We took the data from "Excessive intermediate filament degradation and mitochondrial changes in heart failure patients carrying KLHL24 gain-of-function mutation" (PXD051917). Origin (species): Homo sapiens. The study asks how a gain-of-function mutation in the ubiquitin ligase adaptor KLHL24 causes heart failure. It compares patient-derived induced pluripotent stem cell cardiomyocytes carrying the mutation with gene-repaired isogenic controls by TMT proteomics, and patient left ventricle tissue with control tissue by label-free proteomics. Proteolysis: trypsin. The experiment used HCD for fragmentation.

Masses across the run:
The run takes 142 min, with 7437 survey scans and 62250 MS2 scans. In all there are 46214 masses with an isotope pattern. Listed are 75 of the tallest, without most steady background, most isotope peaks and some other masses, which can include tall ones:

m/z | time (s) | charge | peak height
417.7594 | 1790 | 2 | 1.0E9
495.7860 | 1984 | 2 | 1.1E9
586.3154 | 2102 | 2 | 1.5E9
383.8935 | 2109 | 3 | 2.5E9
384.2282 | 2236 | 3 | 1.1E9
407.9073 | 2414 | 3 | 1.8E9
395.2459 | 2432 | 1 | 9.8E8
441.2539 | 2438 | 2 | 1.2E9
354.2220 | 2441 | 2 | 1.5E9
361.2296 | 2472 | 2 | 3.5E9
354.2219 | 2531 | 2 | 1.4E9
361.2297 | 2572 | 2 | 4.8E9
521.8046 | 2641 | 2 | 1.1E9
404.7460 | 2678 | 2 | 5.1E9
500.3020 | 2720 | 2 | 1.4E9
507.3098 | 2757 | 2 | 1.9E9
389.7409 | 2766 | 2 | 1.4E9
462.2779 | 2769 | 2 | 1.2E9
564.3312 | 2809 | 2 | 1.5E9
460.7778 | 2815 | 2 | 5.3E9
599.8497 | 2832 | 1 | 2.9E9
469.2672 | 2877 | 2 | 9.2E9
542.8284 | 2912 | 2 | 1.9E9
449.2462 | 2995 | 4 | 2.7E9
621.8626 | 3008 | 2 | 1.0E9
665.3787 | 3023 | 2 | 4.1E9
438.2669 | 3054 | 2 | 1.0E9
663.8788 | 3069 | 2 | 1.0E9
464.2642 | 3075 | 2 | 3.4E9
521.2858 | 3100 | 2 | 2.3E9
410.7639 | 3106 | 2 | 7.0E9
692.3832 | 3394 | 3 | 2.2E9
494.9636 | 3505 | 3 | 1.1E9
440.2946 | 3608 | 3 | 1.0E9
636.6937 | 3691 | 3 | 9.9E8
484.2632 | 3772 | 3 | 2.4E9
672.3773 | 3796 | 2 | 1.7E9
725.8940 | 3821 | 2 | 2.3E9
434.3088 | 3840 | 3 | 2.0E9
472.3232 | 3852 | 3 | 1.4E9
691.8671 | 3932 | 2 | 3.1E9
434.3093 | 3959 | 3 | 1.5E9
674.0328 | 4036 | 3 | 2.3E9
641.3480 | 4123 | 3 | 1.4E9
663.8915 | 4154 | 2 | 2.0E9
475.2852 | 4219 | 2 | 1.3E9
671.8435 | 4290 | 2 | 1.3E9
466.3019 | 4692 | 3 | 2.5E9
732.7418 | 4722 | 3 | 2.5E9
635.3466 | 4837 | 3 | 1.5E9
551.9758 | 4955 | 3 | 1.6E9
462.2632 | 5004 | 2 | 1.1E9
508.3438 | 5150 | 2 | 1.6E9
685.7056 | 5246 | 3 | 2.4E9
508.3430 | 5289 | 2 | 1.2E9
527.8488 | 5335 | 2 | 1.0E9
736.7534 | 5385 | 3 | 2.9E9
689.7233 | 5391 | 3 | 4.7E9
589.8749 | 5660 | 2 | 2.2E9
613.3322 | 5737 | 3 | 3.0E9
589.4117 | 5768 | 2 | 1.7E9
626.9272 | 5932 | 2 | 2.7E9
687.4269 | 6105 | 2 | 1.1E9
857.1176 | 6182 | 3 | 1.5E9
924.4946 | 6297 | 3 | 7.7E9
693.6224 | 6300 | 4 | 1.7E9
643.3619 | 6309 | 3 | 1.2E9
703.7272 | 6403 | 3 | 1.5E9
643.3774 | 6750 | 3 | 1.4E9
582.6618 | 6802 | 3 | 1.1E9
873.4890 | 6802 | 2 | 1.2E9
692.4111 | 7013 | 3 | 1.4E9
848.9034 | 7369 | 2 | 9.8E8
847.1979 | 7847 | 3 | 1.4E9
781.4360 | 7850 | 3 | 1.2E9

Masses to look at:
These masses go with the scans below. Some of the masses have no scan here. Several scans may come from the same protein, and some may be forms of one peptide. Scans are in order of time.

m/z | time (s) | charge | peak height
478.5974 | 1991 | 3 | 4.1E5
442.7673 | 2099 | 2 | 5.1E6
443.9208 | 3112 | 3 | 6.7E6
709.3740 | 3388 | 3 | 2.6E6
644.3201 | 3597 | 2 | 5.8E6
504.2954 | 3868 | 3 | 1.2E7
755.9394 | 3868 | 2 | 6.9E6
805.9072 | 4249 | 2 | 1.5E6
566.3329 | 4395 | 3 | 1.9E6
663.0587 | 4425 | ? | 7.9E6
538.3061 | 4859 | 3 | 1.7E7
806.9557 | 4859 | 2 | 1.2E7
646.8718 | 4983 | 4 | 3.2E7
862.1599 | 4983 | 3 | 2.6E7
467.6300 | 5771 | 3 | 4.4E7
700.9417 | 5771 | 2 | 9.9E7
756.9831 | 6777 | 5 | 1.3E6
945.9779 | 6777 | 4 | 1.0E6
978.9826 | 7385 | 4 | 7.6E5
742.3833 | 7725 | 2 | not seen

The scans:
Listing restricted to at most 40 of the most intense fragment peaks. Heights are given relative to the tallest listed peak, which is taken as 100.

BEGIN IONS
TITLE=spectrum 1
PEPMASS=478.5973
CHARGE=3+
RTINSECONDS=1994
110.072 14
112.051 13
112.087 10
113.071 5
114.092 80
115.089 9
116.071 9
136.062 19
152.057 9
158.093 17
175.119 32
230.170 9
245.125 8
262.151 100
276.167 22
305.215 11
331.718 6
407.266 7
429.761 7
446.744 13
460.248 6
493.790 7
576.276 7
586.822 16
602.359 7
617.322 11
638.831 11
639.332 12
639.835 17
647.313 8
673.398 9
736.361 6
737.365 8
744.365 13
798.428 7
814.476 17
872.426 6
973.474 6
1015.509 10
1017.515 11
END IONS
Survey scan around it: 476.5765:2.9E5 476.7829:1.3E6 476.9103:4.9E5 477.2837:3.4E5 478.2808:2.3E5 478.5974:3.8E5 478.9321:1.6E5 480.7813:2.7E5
Peptide: [TMTpro]-RTGAPAQADSR - 99%
Fragment assignments: 175.119 is y1, 262.151 is y2, 576.276 is y5, 647.313 is y6, 744.365 is y7, 872.426 is y9, 973.474 is y10, 429.761 is b6^2, 493.790 is b7^2, 586.822 is b9^2, 158.093 is y1-NH3, 245.125 is y2-NH3, 602.359 is b3-NH3, 673.398 is b4-NH3, 112.087 is Imm-R-NH3, 305.215 is tag ion

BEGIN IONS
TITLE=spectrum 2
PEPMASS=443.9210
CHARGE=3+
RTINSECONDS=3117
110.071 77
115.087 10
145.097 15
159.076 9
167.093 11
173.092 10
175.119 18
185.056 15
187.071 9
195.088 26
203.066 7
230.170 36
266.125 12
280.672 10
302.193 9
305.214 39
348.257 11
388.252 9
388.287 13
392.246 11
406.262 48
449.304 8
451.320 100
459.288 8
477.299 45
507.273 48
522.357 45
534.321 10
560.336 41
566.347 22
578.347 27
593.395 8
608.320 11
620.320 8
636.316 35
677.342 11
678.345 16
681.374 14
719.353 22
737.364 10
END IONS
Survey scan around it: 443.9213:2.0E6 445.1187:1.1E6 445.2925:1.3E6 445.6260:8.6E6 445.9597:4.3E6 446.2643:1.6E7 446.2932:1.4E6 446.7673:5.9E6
Peptide: [TMTpro]-TATADDK[TMTpro] - 99%
Fragment assignments: 451.320 is y1, 566.347 is y2, 681.374 is y3, 406.262 is b1, 477.299 is b2, 578.347 is b3, 459.288 is b2-H2O, 560.336 is b3-H2O, 449.304 is a2, 305.214 is tag ion

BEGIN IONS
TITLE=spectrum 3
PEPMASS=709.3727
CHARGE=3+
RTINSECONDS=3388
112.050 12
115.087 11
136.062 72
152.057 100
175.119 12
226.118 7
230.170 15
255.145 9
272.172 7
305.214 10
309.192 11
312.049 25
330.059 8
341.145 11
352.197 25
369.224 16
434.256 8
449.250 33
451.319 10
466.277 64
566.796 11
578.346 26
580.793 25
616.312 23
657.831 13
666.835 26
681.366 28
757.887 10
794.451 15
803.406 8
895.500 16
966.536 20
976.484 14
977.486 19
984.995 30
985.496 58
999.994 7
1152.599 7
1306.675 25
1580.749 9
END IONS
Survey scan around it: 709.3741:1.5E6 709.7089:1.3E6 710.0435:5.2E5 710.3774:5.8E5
Peptide: [TMTpro]-AR[Methyl]GGC[Carbamidomethyl]PGGEATLSQPPPR - 85%
Fragment assignments: 175.119 is y1, 272.172 is y2, 369.224 is y3, 466.277 is y4, 681.366 is y6, 794.451 is y7, 895.500 is y8, 966.536 is y9, 1152.599 is y11, 1306.675 is y13, 1580.749 is y16, 580.793 is b9^2, 616.312 is b10^2, 666.835 is b11^2, 255.145 is y2-NH3, 352.197 is y3-NH3, 449.250 is y4-NH3, 657.831 is b11-H2O^2, 757.887 is b13-H2O^2, 226.118 is int QP, 341.145 is int PGGE, 305.214 is tag ion

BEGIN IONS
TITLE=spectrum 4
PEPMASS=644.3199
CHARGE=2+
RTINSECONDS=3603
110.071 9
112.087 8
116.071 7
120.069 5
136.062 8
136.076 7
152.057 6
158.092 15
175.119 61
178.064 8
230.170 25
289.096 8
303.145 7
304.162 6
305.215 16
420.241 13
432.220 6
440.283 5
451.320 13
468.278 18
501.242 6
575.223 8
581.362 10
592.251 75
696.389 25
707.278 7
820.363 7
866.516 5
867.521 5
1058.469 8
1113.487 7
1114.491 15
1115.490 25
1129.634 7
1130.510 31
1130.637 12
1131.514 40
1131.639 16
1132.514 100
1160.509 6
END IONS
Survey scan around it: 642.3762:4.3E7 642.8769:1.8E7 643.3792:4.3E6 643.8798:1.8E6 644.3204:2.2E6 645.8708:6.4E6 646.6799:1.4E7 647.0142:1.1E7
Peptide: [TMTpro]-YLDC[Carbamidomethyl]QER - 99%
Fragment assignments: 175.119 is y1, 304.162 is y2, 432.220 is y3, 592.251 is y4, 707.278 is y5, 820.363 is y6, 468.278 is b1, 581.362 is b2, 696.389 is b3, 158.092 is y1-NH3, 575.223 is y4-NH3, 440.283 is a1, 112.087 is Imm-R-NH3, 136.076 is Imm-Y, 305.215 is tag ion

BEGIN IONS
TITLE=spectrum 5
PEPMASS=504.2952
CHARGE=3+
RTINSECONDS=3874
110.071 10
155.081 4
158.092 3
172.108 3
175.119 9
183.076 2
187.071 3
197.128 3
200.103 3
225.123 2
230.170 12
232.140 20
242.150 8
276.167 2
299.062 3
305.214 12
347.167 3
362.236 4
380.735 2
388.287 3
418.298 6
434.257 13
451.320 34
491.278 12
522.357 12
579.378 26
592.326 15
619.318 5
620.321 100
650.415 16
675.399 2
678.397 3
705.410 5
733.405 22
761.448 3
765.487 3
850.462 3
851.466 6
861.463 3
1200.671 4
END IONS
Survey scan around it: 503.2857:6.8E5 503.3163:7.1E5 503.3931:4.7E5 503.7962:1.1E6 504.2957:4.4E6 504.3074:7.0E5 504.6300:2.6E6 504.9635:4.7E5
Peptide: [TMTpro]-EGEIQAGAK[TMTpro] - 99%
Fragment assignments: 451.320 is y1, 522.357 is y2, 579.378 is y3, 650.415 is y4, 434.257 is b1, 491.278 is b2, 620.321 is b3, 733.405 is b4, 861.463 is b5, 761.448 is y5-NH3, 592.326 is a3, 705.410 is a4, 172.108 is int QA-CO, 187.071 is int GE, 200.103 is int QA, 242.150 is int IQ, 305.214 is tag ion

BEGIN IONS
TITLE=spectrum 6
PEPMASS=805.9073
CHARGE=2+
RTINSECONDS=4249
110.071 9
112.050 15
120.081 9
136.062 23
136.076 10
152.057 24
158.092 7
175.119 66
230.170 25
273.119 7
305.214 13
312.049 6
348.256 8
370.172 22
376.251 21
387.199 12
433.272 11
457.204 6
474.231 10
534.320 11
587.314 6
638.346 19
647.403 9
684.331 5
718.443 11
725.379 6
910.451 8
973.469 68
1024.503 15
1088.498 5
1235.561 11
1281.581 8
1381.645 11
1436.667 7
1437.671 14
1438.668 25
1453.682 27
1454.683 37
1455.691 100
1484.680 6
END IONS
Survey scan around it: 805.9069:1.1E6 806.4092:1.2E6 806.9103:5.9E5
Peptide: [TMTpro]-AFDSGQNLSPDR - 99%
Fragment assignments: 175.119 is y1, 387.199 is y3, 474.231 is y4, 587.314 is y5, 973.469 is y9, 1088.498 is y10, 1235.561 is y11, 376.251 is b1, 638.346 is b3, 725.379 is b4, 910.451 is b6, 1024.503 is b7, 158.092 is y1-NH3, 273.119 is y2-NH3, 370.172 is y3-NH3, 457.204 is y4-NH3, 684.331 is y6-NH3, 348.256 is a1, 120.081 is Imm-F, 305.214 is tag ion

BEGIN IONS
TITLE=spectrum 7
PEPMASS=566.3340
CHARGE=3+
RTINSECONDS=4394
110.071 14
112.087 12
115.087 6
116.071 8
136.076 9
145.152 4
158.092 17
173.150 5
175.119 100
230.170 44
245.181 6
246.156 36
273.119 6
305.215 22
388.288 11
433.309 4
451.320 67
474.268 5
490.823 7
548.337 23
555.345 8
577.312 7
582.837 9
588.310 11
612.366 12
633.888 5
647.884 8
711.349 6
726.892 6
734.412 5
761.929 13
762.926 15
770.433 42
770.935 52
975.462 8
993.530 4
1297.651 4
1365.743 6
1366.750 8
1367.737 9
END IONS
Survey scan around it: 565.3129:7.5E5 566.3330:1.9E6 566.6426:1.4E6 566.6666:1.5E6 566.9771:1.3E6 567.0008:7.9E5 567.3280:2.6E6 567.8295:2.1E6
Peptide: none found

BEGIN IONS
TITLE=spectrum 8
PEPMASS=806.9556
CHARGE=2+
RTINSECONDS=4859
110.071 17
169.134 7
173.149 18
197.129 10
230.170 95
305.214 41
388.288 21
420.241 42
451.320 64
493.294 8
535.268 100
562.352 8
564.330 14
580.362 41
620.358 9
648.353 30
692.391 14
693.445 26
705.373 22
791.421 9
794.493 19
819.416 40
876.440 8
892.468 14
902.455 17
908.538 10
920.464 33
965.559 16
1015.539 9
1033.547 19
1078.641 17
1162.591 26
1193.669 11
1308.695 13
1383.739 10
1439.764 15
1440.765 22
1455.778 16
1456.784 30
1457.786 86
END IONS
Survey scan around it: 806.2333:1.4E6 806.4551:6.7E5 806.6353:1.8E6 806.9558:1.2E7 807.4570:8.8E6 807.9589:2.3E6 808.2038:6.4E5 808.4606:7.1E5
Peptide: [TMTpro]-DDLGNTLEK[TMTpro] - 99%
Fragment assignments: 451.320 is y1, 580.362 is y2, 693.445 is y3, 794.493 is y4, 908.538 is y5, 965.559 is y6, 1078.641 is y7, 1193.669 is y8, 420.241 is b1, 535.268 is b2, 648.353 is b3, 705.373 is b4, 819.416 is b5, 920.464 is b6, 1033.547 is b7, 1162.591 is b8, 562.352 is y2-H2O, 902.455 is b6-H2O, 1015.539 is b7-H2O, 620.358 is a3, 791.421 is a5, 892.468 is a6, 305.214 is tag ion

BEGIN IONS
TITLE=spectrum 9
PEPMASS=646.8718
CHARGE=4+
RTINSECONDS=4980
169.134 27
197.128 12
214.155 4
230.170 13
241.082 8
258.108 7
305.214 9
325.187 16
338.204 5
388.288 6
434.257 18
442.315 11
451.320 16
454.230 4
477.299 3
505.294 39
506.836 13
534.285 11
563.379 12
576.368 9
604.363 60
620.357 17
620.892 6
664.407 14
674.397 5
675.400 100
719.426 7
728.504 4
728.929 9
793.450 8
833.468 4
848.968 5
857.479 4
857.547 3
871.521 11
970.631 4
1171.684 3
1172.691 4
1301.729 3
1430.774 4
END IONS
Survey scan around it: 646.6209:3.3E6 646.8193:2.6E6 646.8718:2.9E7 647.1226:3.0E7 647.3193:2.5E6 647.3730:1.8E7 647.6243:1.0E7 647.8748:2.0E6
Peptide: [TMTpro]-EAVAPVQEESDLEK[TMTpro]K[TMTpro] - 99%
Fragment assignments: 451.320 is y1, 442.315 is y2^2, 506.836 is y3^2, 563.379 is y4^2, 620.892 is y5^2, 664.407 is y6^2, 728.929 is y7^2, 793.450 is y8^2, 857.479 is y9^2, 434.257 is b1, 505.294 is b2, 604.363 is b3, 675.400 is b4, 871.521 is b6, 848.968 is y9-NH3^2, 477.299 is a2, 576.368 is a3, 169.134 is int PV-CO, 197.128 is int PV, 258.108 is int QE, 325.187 is int PVQ, 454.230 is int PVQE, 305.214 is tag ion

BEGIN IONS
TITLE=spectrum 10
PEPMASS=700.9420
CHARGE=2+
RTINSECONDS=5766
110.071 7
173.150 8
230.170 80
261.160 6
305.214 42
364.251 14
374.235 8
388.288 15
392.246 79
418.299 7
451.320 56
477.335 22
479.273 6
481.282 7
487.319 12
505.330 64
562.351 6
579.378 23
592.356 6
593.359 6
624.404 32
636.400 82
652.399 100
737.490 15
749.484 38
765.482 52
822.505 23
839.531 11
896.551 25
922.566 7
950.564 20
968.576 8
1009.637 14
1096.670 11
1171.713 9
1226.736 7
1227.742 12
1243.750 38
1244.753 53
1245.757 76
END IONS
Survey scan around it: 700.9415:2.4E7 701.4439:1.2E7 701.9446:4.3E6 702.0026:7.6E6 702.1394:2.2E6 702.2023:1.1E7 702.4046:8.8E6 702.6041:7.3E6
Peptide: [TMTpro]-SLFLGQK[TMTpro] - 99%
Fragment assignments: 451.320 is y1, 579.378 is y2, 636.400 is y3, 749.484 is y4, 896.551 is y5, 1009.637 is y6, 392.246 is b1, 505.330 is b2, 652.399 is b3, 765.482 is b4, 822.505 is b5, 950.564 is b6, 562.351 is y2-NH3, 487.319 is b2-H2O, 364.251 is a1, 477.335 is a2, 624.404 is a3, 737.490 is a4, 922.566 is a6, 261.160 is int LF, 305.214 is tag ion

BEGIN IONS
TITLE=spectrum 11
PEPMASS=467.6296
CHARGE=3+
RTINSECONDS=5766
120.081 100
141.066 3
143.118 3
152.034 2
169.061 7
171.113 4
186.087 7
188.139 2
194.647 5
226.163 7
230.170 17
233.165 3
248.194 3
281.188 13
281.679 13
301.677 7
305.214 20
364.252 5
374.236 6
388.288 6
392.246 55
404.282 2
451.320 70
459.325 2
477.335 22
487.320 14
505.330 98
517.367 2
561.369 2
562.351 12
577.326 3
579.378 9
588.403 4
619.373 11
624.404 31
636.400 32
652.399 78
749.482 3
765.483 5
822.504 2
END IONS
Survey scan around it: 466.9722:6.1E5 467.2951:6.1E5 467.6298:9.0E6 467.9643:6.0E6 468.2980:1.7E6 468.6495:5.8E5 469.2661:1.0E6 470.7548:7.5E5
The same neutral mass as scan 10, in a different charge state and at about the same time. The peaks in common include scan 10's b2, b3, b4, b5, y1, y2, y3 and y4.
Peptide: [TMTpro]-SLFLGQK[TMTpro] - 99%
Fragment assignments: 451.320 is y1, 226.163 is y1^2, 579.378 is y2, 636.400 is y3, 749.482 is y4, 392.246 is b1, 505.330 is b2, 652.399 is b3, 765.483 is b4, 822.504 is b5, 561.369 is y2-H2O, 562.351 is y2-NH3, 281.679 is y2-NH3^2, 619.373 is y3-NH3, 487.320 is b2-H2O, 364.252 is a1, 477.335 is a2, 624.404 is a3, 143.118 is int LG-CO, 171.113 is int LG, 186.087 is int GQ, 120.081 is Imm-F, 305.214 is tag ion

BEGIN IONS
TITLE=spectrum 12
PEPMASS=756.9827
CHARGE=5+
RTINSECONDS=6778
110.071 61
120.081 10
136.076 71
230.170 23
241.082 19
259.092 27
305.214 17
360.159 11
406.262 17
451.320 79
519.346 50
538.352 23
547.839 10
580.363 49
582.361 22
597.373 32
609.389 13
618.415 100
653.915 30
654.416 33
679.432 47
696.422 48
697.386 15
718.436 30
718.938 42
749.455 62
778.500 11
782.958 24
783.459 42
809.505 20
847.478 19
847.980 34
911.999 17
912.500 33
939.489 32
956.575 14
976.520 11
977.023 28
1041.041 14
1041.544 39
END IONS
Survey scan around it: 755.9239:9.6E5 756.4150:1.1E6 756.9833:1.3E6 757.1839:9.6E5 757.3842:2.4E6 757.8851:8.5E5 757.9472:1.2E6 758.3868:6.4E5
Peptide: [TMTpro]-TLVMLDEQGEQLDRVEEGMNHINQDMK[TMTpro] - 90%
Fragment assignments: 451.320 is y1, 582.361 is y2, 697.386 is y3, 939.489 is y5, 406.262 is b1, 519.346 is b2, 618.415 is b3, 749.455 is b4, 360.159 is int MLD, 110.071 is Imm-H, 305.214 is tag ion

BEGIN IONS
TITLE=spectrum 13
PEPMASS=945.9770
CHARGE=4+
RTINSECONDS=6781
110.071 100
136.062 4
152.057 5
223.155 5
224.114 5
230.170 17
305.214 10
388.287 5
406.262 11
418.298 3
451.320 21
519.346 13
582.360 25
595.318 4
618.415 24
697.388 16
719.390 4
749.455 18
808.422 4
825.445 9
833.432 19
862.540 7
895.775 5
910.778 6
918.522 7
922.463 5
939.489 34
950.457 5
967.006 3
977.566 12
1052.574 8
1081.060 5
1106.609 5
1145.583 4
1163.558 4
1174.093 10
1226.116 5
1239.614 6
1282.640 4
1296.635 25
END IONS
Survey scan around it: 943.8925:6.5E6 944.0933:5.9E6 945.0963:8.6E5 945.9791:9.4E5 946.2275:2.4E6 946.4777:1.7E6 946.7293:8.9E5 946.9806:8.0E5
The same neutral mass as scan 12, at another charge and at about the same time. Recurring here: scan 12's b1, b2, b3, b4, y1, y2, y3 and y5.
Peptide: [TMTpro]-TLVMLDEQGEQLDRVEEGMNHINQDMK[TMTpro] - 99%
Fragment assignments: 451.320 is y1, 582.360 is y2, 697.388 is y3, 825.445 is y4, 939.489 is y5, 1052.574 is y6, 595.318 is y7^2, 406.262 is b1, 519.346 is b2, 618.415 is b3, 749.455 is b4, 862.540 is b5, 977.566 is b6, 1106.609 is b7, 967.006 is b14^2, 1081.060 is b16^2, 1145.583 is b17^2, 1174.093 is b18^2, 1239.614 is b19^2, 1296.635 is b20^2, 808.422 is y4-NH3, 922.463 is y5-NH3, 110.071 is Imm-H, 305.214 is tag ion

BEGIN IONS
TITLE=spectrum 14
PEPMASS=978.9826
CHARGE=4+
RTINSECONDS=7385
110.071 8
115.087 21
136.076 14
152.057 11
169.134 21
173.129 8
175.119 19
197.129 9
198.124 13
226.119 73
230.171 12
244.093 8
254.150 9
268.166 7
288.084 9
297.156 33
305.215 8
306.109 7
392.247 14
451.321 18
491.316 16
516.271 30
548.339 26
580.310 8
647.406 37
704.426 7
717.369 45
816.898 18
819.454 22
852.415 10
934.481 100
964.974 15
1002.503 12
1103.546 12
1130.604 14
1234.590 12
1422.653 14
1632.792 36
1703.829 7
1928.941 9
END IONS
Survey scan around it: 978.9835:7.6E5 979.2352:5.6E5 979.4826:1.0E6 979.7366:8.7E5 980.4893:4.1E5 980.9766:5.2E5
Peptide: [TMTpro]-SVGVGDDPVGESLENPQPQAPLGMMTGLDHYIER - 99%
Fragment assignments: 175.119 is y1, 580.310 is y4, 717.369 is y5, 1002.503 is y8, 1103.546 is y9, 1234.590 is y10, 1422.653 is y12, 1632.792 is y14, 816.898 is y14^2, 1703.829 is y15, 852.415 is y15^2, 1928.941 is y17, 964.974 is y17^2, 392.247 is b1, 491.316 is b2, 548.339 is b3, 647.406 is b4, 704.426 is b5, 819.454 is b6, 934.481 is b7, 1130.604 is b9, 169.134 is int PV-CO, 197.129 is int PV, 198.124 is int PQ-CO, 226.119 is int PQ, 244.093 is int EN, 254.150 is int PVG, 268.166 is int PLG, 288.084 is int GDD, 297.156 is int PQA, 110.071 is Imm-H, 136.076 is Imm-Y, 305.215 is tag ion

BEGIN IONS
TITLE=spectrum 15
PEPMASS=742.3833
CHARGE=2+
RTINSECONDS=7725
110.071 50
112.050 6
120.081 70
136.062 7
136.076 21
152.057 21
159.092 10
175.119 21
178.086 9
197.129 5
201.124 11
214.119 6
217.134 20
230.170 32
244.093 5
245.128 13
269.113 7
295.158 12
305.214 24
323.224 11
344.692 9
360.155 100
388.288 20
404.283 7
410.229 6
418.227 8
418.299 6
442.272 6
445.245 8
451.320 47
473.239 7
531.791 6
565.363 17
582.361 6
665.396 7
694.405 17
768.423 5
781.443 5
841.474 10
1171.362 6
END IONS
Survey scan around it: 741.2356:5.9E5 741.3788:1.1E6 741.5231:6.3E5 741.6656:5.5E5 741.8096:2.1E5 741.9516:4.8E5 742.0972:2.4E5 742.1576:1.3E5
Peptide: not identified

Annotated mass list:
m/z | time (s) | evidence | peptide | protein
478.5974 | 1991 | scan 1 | [TMTpro]-RTGAPAQADSR | BTF3
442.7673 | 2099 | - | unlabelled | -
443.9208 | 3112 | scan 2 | [TMTpro]-TATADDK[TMTpro] | BTF3 (or a close relative)
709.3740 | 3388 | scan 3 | [TMTpro]-AR[Methyl]GGC[Carbamidomethyl]PGGEATLSQPPPR | BTF3
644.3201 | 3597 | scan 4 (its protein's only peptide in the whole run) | [TMTpro]-YLDC[Carbamidomethyl]QER | LRRC17 (rests on one peptide)
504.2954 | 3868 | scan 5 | [TMTpro]-EGEIQAGAK[TMTpro] | DYNC1I2
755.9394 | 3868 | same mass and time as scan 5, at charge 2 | [TMTpro]-EGEIQAGAK[TMTpro] | DYNC1I2
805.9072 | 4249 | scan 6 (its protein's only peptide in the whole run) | [TMTpro]-AFDSGQNLSPDR | EEF2K (rests on one peptide)
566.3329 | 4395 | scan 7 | unlabelled | -
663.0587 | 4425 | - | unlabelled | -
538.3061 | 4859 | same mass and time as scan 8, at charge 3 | [TMTpro]-DDLGNTLEK[TMTpro] | MACROH2A1
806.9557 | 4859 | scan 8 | [TMTpro]-DDLGNTLEK[TMTpro] | MACROH2A1
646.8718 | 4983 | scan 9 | [TMTpro]-EAVAPVQEESDLEK[TMTpro]K[TMTpro] | DYNC1I2
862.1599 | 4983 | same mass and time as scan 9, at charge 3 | [TMTpro]-EAVAPVQEESDLEK[TMTpro]K[TMTpro] | DYNC1I2
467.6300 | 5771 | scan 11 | [TMTpro]-SLFLGQK[TMTpro] | MACROH2A1 (or a close relative)
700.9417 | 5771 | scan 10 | [TMTpro]-SLFLGQK[TMTpro] | MACROH2A1 (or a close relative)
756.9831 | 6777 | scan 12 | [TMTpro]-TLVMLDEQGEQLDRVEEGMNHINQDMK[TMTpro] | SNAP25
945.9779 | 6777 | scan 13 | [TMTpro]-TLVMLDEQGEQLDRVEEGMNHINQDMK[TMTpro] | SNAP25
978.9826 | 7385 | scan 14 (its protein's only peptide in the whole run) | [TMTpro]-SVGVGDDPVGESLENPQPQAPLGMMTGLDHYIER | KANK1 (rests on one peptide)
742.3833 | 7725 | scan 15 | unlabelled | -

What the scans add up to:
- Scans 1, 2 and 3: 3 peptides of Transcription factor BTF3 (BTF3, P20290). These scans cover residues 3-13, 18-35 and 80-86 of its 206 residues. 1 of the peptides could also come from a close relative.
- Scans 5 and 9: 2 peptides of Cytoplasmic dynein 1 intermediate chain 2 (DYNC1I2, Q13409). These scans cover residues 42-56 and 256-264 of its 638 residues.
- Scans 8, 10 and 11: 2 peptides of Isoform 2 of Core histone macro-H2A.1 (MACROH2A1, O75367-1). These scans cover residues 190-196 and 227-235 of its 372 residues. 1 of the peptides could also come from a close relative.